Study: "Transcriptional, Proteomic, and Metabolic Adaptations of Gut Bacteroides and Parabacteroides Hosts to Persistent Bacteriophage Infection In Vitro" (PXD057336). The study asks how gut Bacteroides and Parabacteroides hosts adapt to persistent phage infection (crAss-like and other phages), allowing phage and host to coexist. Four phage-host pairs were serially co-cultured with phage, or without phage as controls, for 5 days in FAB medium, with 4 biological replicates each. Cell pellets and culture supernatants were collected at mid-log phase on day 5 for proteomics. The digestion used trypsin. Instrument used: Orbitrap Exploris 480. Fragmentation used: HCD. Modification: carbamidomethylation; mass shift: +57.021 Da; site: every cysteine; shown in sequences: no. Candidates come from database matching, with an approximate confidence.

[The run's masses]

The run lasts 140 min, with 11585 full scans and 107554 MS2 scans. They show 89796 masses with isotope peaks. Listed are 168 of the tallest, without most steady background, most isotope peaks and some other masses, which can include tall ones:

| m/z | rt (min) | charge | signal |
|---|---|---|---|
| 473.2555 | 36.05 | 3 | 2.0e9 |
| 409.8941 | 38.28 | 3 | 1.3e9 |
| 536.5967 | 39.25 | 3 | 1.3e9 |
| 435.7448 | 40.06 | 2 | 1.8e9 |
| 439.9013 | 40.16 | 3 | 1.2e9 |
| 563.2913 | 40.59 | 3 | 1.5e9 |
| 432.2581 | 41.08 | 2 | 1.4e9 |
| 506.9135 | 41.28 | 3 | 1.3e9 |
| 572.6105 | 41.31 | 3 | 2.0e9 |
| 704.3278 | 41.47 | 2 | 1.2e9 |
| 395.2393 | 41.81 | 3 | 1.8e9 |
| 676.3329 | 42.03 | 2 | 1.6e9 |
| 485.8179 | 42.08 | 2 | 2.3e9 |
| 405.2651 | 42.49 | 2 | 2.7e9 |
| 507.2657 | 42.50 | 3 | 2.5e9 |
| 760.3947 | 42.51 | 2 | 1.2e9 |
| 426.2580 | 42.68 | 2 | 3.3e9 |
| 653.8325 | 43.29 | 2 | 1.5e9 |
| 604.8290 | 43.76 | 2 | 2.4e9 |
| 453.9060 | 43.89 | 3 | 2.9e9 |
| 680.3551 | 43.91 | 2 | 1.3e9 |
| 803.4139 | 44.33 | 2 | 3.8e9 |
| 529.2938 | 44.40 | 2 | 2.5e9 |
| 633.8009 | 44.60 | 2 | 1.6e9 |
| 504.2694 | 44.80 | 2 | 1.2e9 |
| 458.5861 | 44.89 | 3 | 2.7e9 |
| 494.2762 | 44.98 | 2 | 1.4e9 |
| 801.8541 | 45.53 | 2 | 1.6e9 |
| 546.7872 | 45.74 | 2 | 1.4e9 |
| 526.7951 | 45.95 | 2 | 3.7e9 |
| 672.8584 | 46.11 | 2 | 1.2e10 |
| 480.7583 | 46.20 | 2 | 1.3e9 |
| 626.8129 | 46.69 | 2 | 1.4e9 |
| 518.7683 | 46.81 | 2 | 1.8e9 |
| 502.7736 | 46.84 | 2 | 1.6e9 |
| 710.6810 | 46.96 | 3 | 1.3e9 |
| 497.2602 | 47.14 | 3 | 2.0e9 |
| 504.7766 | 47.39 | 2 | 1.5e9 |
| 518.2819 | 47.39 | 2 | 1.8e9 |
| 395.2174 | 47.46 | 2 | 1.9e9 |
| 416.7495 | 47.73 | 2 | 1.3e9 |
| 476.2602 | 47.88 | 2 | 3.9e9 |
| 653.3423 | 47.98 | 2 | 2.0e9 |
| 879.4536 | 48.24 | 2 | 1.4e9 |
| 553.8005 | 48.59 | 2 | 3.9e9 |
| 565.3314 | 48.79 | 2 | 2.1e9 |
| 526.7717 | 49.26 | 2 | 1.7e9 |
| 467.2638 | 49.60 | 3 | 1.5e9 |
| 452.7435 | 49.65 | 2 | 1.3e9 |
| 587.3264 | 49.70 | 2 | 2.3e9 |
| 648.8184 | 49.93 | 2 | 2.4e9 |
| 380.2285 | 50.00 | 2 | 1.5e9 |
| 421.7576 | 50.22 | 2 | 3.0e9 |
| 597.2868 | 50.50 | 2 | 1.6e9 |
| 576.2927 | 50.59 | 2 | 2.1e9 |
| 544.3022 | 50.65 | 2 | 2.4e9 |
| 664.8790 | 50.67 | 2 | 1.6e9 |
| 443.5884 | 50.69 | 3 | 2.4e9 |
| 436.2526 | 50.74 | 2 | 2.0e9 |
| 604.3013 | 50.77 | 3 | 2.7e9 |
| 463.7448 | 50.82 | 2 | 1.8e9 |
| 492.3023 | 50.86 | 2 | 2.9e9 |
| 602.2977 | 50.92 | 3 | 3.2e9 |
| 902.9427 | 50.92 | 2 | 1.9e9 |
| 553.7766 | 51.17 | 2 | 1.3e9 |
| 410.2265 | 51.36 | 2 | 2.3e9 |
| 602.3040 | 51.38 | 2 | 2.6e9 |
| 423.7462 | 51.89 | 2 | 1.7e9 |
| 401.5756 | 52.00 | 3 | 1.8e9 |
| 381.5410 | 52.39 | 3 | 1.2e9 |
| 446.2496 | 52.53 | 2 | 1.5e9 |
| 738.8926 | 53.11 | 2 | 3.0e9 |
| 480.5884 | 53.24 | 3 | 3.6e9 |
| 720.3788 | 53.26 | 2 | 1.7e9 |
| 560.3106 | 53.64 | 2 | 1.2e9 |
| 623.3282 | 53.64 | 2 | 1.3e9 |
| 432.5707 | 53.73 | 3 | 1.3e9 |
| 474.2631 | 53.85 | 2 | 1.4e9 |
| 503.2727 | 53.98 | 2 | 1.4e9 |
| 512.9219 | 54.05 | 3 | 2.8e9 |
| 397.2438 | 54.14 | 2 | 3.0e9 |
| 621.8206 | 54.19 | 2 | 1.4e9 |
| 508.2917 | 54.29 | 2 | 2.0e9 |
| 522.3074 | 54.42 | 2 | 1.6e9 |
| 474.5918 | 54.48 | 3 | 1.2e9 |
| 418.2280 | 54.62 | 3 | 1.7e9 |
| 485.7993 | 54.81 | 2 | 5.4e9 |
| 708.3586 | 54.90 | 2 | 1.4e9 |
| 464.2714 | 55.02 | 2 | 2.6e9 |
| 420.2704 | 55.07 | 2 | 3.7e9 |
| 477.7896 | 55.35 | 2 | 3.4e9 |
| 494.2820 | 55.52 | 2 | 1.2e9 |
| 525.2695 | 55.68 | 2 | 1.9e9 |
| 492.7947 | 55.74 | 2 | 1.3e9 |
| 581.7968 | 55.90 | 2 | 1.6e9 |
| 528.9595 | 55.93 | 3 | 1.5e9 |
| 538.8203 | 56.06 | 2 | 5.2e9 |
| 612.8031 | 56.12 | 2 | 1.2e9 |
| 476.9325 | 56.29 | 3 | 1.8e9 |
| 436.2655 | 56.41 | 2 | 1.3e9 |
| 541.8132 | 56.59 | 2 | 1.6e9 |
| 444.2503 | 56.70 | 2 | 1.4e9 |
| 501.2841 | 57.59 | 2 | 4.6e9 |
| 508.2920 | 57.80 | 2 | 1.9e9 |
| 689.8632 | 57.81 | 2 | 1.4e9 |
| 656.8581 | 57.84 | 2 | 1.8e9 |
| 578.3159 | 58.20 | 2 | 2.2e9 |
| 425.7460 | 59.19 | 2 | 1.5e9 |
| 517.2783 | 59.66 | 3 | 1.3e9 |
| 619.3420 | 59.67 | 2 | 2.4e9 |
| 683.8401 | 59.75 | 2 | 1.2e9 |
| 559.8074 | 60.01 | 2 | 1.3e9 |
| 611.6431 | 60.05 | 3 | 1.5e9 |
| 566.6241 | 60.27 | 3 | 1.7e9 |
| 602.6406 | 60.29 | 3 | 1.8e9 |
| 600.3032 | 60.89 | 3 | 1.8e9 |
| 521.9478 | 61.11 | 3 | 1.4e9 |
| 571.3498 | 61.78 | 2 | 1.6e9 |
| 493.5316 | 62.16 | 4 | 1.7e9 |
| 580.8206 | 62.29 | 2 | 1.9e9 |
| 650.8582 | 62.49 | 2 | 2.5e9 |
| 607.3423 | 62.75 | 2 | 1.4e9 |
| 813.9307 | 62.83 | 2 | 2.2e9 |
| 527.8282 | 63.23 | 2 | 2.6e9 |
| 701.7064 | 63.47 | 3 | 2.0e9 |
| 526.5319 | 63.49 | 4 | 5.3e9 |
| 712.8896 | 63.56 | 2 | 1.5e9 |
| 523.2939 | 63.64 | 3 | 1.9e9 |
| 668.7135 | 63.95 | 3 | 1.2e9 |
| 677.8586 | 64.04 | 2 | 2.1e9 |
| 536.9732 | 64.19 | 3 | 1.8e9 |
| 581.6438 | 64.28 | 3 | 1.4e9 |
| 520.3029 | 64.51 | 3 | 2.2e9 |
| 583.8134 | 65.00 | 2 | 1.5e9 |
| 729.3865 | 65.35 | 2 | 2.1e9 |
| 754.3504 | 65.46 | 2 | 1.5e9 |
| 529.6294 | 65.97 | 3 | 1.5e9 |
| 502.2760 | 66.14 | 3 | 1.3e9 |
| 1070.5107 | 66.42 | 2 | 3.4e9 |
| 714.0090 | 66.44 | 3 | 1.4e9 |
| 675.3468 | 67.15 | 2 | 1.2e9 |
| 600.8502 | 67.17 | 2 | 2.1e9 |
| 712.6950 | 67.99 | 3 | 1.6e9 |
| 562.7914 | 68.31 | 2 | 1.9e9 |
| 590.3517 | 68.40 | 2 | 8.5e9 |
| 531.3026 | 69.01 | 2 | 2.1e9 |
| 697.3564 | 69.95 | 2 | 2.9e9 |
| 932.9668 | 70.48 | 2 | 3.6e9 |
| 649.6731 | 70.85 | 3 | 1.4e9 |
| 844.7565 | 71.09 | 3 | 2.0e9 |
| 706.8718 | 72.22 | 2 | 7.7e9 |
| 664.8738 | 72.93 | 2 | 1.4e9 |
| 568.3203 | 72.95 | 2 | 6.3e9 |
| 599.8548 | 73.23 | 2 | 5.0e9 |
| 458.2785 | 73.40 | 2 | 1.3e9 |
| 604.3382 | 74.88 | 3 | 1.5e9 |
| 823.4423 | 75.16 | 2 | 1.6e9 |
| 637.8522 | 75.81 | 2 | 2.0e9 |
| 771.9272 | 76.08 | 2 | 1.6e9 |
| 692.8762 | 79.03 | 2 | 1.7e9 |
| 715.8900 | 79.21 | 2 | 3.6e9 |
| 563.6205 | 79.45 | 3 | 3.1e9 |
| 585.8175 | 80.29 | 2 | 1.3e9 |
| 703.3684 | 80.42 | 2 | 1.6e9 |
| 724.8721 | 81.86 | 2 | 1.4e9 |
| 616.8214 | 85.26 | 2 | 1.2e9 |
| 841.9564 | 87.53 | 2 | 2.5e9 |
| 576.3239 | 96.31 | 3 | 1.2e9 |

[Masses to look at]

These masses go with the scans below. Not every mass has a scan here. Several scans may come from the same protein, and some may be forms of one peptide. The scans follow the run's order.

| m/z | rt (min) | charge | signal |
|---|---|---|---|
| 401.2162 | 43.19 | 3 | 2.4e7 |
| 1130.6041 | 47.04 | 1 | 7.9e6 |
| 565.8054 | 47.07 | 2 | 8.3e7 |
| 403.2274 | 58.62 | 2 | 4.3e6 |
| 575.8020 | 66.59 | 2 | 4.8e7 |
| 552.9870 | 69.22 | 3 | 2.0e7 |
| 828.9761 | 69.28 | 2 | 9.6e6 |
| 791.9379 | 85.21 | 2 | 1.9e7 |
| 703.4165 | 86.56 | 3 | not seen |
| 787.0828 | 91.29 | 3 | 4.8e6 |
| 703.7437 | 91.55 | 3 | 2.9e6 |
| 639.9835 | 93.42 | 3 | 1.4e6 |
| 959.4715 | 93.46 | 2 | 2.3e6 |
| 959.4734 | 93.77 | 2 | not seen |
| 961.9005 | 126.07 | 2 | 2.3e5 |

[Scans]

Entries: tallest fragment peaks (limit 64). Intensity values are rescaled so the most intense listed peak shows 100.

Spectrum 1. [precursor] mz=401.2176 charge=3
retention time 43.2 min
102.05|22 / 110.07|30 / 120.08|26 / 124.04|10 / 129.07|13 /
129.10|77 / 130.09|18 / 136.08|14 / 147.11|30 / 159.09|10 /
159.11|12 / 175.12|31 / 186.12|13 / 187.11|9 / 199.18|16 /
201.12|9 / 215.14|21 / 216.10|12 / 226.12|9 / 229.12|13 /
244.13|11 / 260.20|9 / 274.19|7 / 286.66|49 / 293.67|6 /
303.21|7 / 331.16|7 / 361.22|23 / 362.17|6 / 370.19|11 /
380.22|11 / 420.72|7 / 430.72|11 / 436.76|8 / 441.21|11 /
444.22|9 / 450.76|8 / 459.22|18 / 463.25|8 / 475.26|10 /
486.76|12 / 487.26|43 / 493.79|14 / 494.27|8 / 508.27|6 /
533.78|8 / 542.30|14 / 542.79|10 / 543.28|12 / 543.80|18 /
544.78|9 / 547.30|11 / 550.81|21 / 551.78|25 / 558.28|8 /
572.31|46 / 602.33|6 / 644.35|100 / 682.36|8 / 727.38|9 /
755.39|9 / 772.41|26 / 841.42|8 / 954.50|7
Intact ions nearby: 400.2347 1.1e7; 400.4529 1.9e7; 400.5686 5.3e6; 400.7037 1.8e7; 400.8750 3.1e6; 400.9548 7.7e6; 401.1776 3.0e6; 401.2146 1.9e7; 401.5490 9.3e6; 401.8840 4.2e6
Fragment assignments:
  159.09 W immonium
  159.11 a2
  175.12 y1
  187.11 b2
  274.19 y2
  331.16 internal SDK
  361.22 y3
  450.76 y7^2
  459.22 internal SDKQ
  508.27 y8^2
  543.28 y9-NH3^2
  547.30 y4
  551.78 y9^2
  644.35 y5
  755.39 y6-NH3
  772.41 y6
  841.42 b7
ID: VSDKQPWSVR
Confidence in the match: 99%
Lower-ranked matches: none in contention

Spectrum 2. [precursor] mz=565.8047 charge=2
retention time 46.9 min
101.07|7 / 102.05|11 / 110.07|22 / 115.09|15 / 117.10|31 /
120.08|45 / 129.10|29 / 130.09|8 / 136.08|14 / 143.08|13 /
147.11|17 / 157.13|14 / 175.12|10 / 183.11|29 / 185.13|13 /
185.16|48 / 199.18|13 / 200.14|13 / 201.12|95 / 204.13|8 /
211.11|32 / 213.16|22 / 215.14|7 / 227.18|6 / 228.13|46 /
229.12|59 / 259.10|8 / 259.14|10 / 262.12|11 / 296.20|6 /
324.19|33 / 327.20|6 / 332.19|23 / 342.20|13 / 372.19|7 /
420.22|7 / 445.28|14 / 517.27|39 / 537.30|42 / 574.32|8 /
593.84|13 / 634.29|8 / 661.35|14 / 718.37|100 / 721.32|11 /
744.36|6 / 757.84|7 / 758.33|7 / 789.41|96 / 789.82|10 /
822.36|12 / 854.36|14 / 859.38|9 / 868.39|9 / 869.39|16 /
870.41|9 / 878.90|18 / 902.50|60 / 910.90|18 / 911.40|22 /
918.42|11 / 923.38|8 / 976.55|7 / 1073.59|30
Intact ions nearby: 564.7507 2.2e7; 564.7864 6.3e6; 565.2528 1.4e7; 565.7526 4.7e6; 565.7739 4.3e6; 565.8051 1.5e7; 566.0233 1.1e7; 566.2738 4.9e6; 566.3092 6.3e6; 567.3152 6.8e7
Fragment assignments:
  101.07 Q immonium
  102.05 a1
  129.10 y1-H2O
  130.09 y1-NH3
  147.11 y1
  157.13 internal LA-CO
  185.13 internal LA
  185.16 internal VL-CO
  201.12 a2
  211.11 b2-H2O
  213.16 internal VL
  229.12 b2
  324.19 b3-H2O
  332.19 y3
  342.20 b3
  445.28 y4
  574.32 y5
  661.35 y6
  718.37 y7
  789.41 y8
  902.50 y9
ID: EVLAGSEIGQK
Confidence in the match: 99%
Lower-ranked matches: none in contention
Likely also present: VQVILECTEHKDSGM[Oxidation]PGTSR/4 at m/z 565.77, with y1 175.12, b2 228.13, b3 327.20, y4 420.22, y5 517.27, y9 923.38

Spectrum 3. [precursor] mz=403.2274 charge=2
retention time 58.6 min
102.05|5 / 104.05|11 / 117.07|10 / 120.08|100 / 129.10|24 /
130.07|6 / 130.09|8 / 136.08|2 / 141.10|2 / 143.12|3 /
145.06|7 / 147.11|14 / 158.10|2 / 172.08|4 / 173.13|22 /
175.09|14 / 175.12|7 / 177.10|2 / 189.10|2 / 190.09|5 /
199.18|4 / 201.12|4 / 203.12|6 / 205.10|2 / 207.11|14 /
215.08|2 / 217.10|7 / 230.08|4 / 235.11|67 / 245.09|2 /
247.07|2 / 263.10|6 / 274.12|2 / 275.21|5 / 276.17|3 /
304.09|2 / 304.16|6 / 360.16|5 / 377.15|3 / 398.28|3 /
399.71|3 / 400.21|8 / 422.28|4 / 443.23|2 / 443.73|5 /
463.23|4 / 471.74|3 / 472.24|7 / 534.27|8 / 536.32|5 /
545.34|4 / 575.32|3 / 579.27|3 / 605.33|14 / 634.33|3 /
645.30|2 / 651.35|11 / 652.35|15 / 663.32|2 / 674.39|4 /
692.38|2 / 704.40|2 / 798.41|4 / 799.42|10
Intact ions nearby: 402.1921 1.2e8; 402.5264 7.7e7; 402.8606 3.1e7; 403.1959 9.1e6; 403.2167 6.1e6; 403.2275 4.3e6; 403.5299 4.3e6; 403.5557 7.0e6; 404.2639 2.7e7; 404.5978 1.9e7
Fragment assignments: nothing assigned
ID: unknown

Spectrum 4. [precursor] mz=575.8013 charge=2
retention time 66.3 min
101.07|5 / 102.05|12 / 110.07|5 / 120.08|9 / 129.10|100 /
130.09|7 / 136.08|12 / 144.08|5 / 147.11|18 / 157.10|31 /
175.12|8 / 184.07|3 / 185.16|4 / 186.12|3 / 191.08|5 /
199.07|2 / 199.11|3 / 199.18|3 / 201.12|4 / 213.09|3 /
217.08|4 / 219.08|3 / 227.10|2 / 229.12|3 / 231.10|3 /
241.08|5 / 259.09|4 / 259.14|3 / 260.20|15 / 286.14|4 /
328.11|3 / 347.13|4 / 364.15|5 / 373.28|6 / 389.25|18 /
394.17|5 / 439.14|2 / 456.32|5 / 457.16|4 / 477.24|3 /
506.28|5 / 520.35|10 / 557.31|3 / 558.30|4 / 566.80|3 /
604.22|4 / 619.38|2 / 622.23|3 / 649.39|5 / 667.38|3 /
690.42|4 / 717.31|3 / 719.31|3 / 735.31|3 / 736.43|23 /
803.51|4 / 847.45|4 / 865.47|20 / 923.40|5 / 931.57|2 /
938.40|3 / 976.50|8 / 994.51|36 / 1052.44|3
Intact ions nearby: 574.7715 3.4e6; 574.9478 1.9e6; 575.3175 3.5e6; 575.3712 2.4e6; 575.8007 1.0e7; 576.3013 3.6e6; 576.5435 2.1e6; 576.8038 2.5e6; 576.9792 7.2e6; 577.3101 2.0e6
Fragment assignments:
  102.05 E immonium
  120.08 F immonium
  129.10 a2
  130.09 y1-NH3
  147.11 y1
  157.10 b2
  199.07 internal ES-H2O
  201.12 internal VE-CO
  217.08 internal ES
  229.12 internal VE
  231.10 internal EE-CO
  241.08 internal EE-H2O
  259.09 internal EE
  260.20 y2
  286.14 b3
  364.15 internal SEF
  373.28 y3
  477.24 internal SEFI
  520.35 y4
  566.80 precursor-H2O^2
  649.39 y5
  736.43 y6
  847.45 y7-H2O
  865.47 y7
  976.50 y8-H2O
  994.51 y8
ID: GVEESEFILK
Confidence in the match: 99%
Lower-ranked matches: none in contention

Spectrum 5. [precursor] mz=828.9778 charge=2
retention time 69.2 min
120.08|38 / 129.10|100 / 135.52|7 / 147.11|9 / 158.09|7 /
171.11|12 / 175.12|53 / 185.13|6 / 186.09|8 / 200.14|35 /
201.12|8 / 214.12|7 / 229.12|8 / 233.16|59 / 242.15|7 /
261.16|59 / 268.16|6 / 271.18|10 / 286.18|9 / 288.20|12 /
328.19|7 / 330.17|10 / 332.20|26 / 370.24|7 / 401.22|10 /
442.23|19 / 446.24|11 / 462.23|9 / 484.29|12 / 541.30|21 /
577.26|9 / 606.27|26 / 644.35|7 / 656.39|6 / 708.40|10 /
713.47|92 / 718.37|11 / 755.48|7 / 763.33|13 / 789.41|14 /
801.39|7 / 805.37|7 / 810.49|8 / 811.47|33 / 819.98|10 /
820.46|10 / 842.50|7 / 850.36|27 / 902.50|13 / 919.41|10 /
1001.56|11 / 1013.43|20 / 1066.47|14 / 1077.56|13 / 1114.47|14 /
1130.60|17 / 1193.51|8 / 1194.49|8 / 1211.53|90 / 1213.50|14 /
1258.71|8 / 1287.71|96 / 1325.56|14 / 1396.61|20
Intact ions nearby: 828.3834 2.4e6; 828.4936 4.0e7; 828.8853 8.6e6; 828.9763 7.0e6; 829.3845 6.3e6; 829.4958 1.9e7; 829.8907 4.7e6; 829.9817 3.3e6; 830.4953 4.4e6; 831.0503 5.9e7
Relative to scan 2, the neutral mass is about 526.35 Da heavier. Shared peaks include scan 2's y1, y3, y7, y8 and y9. Shifted by that mass: scan 2's b2 to 755.48 (b7 here).
Fragment assignments:
  129.10 y1-H2O
  147.11 y1
  185.13 b2
  268.16 b3-H2O
  286.18 b3
  332.20 y3
  656.39 b6
  718.37 y7
  755.48 b7
  789.41 y8
  819.98 precursor-H2O^2
  820.46 precursor-NH3^2
  902.50 y9
  1001.56 y10
  1130.60 y11
  1258.71 y12
ID: LATLKEVLAGSEIGQK
Confidence in the match: 90%
Lower-ranked matches: none in contention
Likely also present: FLANPTYSWDNSNK/2 at m/z 828.89, with b2 261.16, b4 446.24, y4 462.23, y5 577.26, y6 763.33, y7 850.36, y8 1013.43, y9 1114.47, y10 1211.53, b12 1396.61

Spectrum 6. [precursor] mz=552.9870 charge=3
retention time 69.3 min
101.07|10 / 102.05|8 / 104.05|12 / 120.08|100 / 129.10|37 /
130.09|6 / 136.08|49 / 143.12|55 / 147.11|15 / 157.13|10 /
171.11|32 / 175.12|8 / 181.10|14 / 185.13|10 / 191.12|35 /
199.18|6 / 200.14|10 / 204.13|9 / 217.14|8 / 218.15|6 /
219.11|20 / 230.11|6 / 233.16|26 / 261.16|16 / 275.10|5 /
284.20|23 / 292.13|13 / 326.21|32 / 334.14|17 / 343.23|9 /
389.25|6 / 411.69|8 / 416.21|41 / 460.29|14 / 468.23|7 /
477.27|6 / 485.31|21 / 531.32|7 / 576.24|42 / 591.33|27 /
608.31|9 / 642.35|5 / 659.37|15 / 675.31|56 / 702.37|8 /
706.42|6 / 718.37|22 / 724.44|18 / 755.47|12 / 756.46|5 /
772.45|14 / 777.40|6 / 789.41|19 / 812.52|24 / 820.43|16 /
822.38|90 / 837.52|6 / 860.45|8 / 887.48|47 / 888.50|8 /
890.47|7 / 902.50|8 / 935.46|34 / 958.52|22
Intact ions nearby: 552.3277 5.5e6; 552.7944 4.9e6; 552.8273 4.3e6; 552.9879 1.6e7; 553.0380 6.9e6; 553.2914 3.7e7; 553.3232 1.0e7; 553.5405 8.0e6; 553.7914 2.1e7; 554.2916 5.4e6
Fragment assignments:
  101.07 Q immonium
  104.05 M immonium
  143.12 a2
  171.11 b2
  175.12 y1
  389.25 y3
  460.29 y4
  591.33 y5
  702.37 y6-NH3
  706.42 b8-H2O
  724.44 b8
  820.43 y7
  837.52 b9
ID: GLAKPIGSITQMATIR
Confidence in the match: 90%
Lower-ranked matches: none in contention

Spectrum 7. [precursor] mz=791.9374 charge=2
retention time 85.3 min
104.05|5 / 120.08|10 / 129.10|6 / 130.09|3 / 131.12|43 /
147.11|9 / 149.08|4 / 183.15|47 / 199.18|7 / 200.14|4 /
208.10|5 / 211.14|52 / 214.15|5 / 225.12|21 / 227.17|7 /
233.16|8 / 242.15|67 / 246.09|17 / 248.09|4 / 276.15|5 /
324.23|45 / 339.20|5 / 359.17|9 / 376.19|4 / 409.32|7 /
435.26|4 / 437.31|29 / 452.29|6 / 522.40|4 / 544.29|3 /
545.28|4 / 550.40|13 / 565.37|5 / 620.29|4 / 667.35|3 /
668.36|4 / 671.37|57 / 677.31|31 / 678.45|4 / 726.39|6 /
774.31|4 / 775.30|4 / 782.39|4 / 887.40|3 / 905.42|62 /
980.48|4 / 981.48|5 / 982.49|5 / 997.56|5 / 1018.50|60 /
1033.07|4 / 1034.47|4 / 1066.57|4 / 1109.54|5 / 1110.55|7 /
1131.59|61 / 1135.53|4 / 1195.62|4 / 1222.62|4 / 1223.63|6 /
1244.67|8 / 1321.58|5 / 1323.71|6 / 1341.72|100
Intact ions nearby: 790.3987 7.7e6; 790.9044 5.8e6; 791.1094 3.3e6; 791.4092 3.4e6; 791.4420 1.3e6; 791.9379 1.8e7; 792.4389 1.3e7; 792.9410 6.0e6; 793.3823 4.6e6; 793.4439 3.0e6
Fragment assignments:
  129.10 y1-H2O
  130.09 y1-NH3
  147.11 y1
  183.15 internal PI-CO
  199.18 internal II-CO
  211.14 internal PI
  214.15 a2
  225.12 b2-NH3
  227.17 internal II
  242.15 b2
  276.15 y2
  324.23 internal PII
  339.20 b3
  435.26 b4-NH3
  437.31 internal PIIL
  452.29 b4
  550.40 internal PIILL
  565.37 b5
  620.29 y5
  671.37 y12^2
  677.31 y6
  678.45 b6
  726.39 y13-H2O^2
  887.40 y8-H2O
  905.42 y8
  1018.50 y9
  1131.59 y10
  1244.67 y11
  1323.71 y12-H2O
  1341.72 y12
ID: LQPIILLN[Deamidated]GTNEEK
Confidence in the match: 99%
Lower-ranked matches: none in contention

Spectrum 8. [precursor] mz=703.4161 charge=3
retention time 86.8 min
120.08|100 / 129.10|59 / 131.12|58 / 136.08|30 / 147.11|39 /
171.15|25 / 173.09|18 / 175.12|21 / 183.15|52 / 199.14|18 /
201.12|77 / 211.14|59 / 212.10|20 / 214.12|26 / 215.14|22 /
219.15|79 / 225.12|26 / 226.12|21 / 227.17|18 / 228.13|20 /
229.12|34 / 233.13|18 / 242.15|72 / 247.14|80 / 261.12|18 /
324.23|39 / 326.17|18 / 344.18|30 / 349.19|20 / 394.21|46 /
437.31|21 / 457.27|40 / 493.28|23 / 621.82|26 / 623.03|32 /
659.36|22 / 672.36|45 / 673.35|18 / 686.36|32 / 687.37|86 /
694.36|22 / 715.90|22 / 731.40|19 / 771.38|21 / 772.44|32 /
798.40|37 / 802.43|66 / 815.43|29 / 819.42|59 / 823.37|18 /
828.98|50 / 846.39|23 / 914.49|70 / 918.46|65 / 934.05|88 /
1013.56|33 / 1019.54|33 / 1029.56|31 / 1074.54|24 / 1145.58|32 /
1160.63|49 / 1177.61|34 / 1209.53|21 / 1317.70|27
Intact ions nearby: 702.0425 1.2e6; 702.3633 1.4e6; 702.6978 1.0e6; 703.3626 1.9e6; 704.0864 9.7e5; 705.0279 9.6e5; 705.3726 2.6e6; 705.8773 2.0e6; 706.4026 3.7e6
Relative to scan 7, this peptide measures about 525.37 Da heavier. The peaks in common include that scan's b2 and y1. Shifted by that mass, divided by the ion's charge: scan 7's y12^2 to 934.05 (y17^2 here).
Fragment assignments:
  129.10 y1-H2O
  147.11 y1
  225.12 b2-NH3
  242.15 b2
  457.27 y8-H2O^2
  623.03 y17^3
  659.36 y12^2
  715.90 y13^2
  772.44 y14^2
  828.98 y15^2
  934.05 y17^2
  1317.70 y12
ID: LQPIILLNGTNEEKLATLK
Confidence in the match: 90%
Lower-ranked matches: none in contention

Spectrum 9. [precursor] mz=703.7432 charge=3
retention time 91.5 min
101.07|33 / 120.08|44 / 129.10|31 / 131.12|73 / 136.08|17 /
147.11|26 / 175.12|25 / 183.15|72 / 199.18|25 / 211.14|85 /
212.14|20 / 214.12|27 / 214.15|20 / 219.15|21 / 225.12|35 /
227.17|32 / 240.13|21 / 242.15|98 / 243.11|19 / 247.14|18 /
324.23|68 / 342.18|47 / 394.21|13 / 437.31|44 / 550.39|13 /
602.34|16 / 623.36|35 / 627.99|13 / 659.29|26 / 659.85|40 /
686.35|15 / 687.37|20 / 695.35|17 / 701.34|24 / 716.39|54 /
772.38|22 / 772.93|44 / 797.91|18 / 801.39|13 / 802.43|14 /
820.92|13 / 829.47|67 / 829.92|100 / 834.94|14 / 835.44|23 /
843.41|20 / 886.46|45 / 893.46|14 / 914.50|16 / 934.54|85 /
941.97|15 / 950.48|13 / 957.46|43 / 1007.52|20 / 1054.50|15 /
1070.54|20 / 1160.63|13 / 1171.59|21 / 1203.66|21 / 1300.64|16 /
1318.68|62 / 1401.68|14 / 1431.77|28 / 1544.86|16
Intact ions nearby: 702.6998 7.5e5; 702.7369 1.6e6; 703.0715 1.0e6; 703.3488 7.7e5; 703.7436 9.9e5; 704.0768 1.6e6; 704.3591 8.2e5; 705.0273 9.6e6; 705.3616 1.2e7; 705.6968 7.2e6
Against scan 8, this peptide measures about 0.98 Da heavier. Recurring here: that scan's b2 and y1. Moved by the same mass, divided by the ion's charge: that scan's y12 to 1318.68, y12^2 to 659.85, y13^2 to 716.39, y14^2 to 772.93, y15^2 to 829.47.
Fragment assignments:
  101.07 Q immonium
  129.10 y1-H2O
  147.11 y1
  214.15 a2
  225.12 b2-NH3
  242.15 b2
  324.23 internal PII
  437.31 internal PIIL
  550.39 internal PIILL
  602.34 y11^2
  623.36 y17^3
  659.85 y12^2
  716.39 y13^2
  772.93 y14^2
  829.47 y15^2
  934.54 y17^2
  1203.66 y11
  1318.68 y12
  1431.77 y13
  1544.86 y14
ID: LQPIILLN[Deamidated]GTNEEKLATLK
Confidence in the match: 90%
Lower-ranked matches: none in contention

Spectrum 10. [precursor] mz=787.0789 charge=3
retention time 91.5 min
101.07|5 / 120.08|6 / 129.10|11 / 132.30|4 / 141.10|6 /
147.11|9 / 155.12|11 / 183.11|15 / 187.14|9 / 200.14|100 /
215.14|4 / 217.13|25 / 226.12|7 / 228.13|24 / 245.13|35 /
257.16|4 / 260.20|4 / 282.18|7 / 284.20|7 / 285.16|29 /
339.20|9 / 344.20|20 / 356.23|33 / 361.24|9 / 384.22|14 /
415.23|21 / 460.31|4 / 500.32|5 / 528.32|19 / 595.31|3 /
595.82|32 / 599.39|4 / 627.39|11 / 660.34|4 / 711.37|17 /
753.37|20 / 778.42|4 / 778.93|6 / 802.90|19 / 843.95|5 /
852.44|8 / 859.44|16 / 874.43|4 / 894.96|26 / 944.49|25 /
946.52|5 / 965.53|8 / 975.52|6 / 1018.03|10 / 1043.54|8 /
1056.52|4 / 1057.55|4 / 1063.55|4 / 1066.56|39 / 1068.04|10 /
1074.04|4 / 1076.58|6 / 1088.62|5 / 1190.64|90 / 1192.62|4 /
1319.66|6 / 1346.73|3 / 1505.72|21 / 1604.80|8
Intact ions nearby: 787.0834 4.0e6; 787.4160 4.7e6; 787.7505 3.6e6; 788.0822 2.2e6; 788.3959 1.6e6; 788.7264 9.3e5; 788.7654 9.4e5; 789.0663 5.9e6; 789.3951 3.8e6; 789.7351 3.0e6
Fragment assignments:
  120.08 F immonium
  129.10 y1-H2O
  147.11 y1
  200.14 a2
  228.13 b2
  260.20 y2
  284.20 internal VAL
  344.20 internal PFV
  361.24 y3
  415.23 internal PFVA
  460.31 y4
  528.32 internal PFVAL
  627.39 internal PFVALV
  660.34 y11^2
  711.37 y19^3
  753.37 y13^2
  802.90 y14^2
  859.44 y15^2
  894.96 y16^2
  944.49 y17^2
  1018.03 y18^2
  1057.55 y19-H2O^2
  1066.56 y19^2
  1076.58 y9
  1319.66 y11
  1505.72 y13
  1604.80 y14
ID: NIPFVALVGENEMNENKVTLK
Confidence in the match: 99%
Lower-ranked matches: none in contention

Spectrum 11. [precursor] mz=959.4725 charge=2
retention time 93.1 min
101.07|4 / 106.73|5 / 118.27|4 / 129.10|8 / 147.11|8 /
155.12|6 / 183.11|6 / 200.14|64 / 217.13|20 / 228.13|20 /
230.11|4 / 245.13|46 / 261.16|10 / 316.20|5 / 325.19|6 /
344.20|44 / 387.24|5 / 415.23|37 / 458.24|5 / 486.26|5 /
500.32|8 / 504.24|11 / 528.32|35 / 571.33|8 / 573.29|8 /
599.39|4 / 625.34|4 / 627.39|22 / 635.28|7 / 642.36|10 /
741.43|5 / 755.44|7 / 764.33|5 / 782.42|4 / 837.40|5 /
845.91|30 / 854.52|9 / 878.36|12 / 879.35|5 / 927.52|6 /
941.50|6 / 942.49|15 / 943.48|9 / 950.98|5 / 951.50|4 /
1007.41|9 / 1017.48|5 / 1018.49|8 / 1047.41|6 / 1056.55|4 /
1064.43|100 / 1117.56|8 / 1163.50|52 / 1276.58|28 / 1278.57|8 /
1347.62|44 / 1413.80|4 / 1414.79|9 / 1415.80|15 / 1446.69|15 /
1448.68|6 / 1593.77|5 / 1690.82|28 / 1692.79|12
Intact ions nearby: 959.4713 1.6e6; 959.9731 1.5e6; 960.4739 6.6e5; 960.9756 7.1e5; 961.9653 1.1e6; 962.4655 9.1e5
Compared with scan 10, the neutral mass is about 441.28 Da lighter. Recurring here: that scan's b2 and y1. Moved by the same mass, divided by the ion's charge: that scan's y9 to 635.28 (y5 here), y11 to 878.36 (y7 here), y13 to 1064.43 (y9 here), y14 to 1163.50 (y10 here), y19^2 to 845.91 (y15^2 here).
Fragment assignments:
  129.10 y1-H2O
  147.11 y1
  200.14 a2
  217.13 internal PF-CO
  228.13 b2
  245.13 internal PF
  261.16 y2
  325.19 b3
  344.20 internal PFV
  415.23 internal PFVA
  504.24 y4
  528.32 internal PFVAL
  571.33 b5
  625.34 b6-NH3
  627.39 internal PFVALV
  635.28 y5
  642.36 b6
  755.44 b7
  837.40 y15-NH3^2
  845.91 y15^2
  854.52 b8
  878.36 y7
  1007.41 y8
  1047.41 y9-NH3
  1064.43 y9
  1163.50 y10
  1276.58 y11
  1347.62 y12
  1446.69 y13
  1593.77 y14
  1690.82 y15
ID: NIPFVALVGENEMNENK
Confidence in the match: 99%
Lower-ranked matches: none in contention

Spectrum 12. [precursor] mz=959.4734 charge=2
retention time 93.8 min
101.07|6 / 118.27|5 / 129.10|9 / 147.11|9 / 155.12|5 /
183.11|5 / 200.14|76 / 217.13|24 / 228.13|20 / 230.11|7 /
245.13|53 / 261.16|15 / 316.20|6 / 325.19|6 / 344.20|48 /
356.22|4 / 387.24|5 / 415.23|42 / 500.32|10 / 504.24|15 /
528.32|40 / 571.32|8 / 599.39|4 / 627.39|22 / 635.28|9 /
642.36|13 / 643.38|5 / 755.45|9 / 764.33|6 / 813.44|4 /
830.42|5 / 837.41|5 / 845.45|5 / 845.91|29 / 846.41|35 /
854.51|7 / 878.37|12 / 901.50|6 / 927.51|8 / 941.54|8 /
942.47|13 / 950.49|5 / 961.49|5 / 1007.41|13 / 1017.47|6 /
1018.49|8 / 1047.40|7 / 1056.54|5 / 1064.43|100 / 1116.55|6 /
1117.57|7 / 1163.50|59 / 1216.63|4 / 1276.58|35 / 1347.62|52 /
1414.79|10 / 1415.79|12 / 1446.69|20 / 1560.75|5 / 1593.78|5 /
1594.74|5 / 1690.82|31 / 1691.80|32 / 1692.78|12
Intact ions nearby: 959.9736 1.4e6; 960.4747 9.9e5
Same precursor as scan 11. Recurring here: scan 11's y8, y9, y10, y11, y12, y13, y15 and y15^2.
Fragment assignments:
  129.10 y1-H2O
  147.11 y1
  200.14 a2
  217.13 internal PF-CO
  228.13 b2
  245.13 internal PF
  261.16 y2
  325.19 b3
  344.20 internal PFV
  415.23 internal PFVA
  504.24 y4
  528.32 internal PFVAL
  571.32 b5
  627.39 internal PFVALV
  635.28 y5
  642.36 b6
  755.45 b7
  764.33 y6
  845.91 y15^2
  846.41 y15^2 iso1
  854.51 b8
  878.37 y7
  1007.41 y8
  1047.40 y9-NH3
  1064.43 y9
  1163.50 y10
  1276.58 y11
  1347.62 y12
  1446.69 y13
  1690.82 y15
ID: NIPFVALVGENEMNENK
Confidence in the match: 99%
Lower-ranked matches: none in contention

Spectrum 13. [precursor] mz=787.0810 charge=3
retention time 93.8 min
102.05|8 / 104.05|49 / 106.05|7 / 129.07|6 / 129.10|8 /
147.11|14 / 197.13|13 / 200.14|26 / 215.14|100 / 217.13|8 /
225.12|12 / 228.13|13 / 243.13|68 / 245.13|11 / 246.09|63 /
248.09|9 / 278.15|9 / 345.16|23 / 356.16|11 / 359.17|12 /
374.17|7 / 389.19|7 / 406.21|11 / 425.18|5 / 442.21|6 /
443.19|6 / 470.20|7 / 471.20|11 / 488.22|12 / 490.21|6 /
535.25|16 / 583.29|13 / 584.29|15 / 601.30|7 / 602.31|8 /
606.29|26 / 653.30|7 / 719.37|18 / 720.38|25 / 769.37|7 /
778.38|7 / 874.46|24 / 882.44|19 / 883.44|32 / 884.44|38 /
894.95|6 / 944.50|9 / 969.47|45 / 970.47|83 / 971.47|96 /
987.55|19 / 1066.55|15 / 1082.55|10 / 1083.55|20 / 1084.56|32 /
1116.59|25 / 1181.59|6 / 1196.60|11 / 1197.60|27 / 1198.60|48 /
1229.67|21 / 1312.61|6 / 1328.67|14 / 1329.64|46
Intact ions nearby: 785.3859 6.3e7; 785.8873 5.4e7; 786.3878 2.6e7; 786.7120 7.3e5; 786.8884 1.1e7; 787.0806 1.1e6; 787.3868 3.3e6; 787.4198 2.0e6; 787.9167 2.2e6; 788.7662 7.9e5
Same precursor as scan 10, but 2 min later. Recurring here: scan 10's b2, y1, y16^2, y17^2 and y19^2.
Fragment assignments:
  102.05 E immonium
  104.05 M immonium
  129.10 y1-H2O
  147.11 y1
  200.14 a2
  228.13 b2
  894.95 y16^2
  944.50 y17^2
  1066.55 y19^2
ID: NIPFVALVGENEMNENKVTLK
Confidence in the match: 60%
Lower-ranked matches: something unlisted (prob. 40%)
Likely also present: MNVLELSEQEIIR/2 at m/z 787.42, with b2 246.09, b3 345.16, y7 874.46, y8 987.55, y9 1116.59, y10 1229.67

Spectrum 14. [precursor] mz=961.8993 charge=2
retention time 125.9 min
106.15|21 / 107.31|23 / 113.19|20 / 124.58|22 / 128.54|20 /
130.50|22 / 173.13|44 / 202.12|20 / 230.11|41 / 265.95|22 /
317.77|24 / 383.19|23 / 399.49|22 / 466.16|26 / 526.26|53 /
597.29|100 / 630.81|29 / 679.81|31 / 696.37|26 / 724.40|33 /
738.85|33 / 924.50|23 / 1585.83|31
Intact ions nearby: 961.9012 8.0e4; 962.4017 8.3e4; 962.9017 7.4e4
Fragment assignments: nothing assigned
ID: unknown

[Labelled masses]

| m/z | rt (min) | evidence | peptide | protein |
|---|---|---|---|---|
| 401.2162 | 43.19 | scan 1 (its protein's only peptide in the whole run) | VSDKQPWSVR | Unsaturated rhamnogalacturonyl hydrolase YteR (A0A6N2WBA8) (rests on one peptide) |
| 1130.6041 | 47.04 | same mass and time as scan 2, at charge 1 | EVLAGSEIGQK | hisS |
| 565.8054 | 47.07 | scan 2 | EVLAGSEIGQK | hisS |
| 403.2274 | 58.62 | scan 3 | no label | - |
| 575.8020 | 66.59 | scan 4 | GVEESEFILK | hisS |
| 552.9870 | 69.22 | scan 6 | GLAKPIGSITQMATIR | Inositol-3-phosphate synthase (A0AAQ0LKY9) |
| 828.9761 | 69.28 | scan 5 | LATLKEVLAGSEIGQK | hisS |
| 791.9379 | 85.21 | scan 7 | LQPIILLN[Deamidated]GTNEEK | hisS |
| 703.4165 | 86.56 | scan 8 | LQPIILLNGTNEEKLATLK | hisS |
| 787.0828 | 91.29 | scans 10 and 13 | NIPFVALVGENEMNENKVTLK | hisS |
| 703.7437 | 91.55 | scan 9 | LQPIILLN[Deamidated]GTNEEKLATLK | hisS |
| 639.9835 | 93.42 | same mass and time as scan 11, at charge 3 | NIPFVALVGENEMNENK | hisS |
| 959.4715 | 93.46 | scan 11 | NIPFVALVGENEMNENK | hisS |
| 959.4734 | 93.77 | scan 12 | NIPFVALVGENEMNENK | hisS |
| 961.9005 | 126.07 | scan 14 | no label | - |

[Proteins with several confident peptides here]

- Scans 2, 4, 5, 7, 8, 9, 10, 11 and 12: 7 peptides of Histidine--tRNA ligase (hisS, A0A3E4KQ39, Bacteroides intestinalis). These scans cover residues 236-275 and 413-433 of its 454 residues. Scan 13 may belong here too.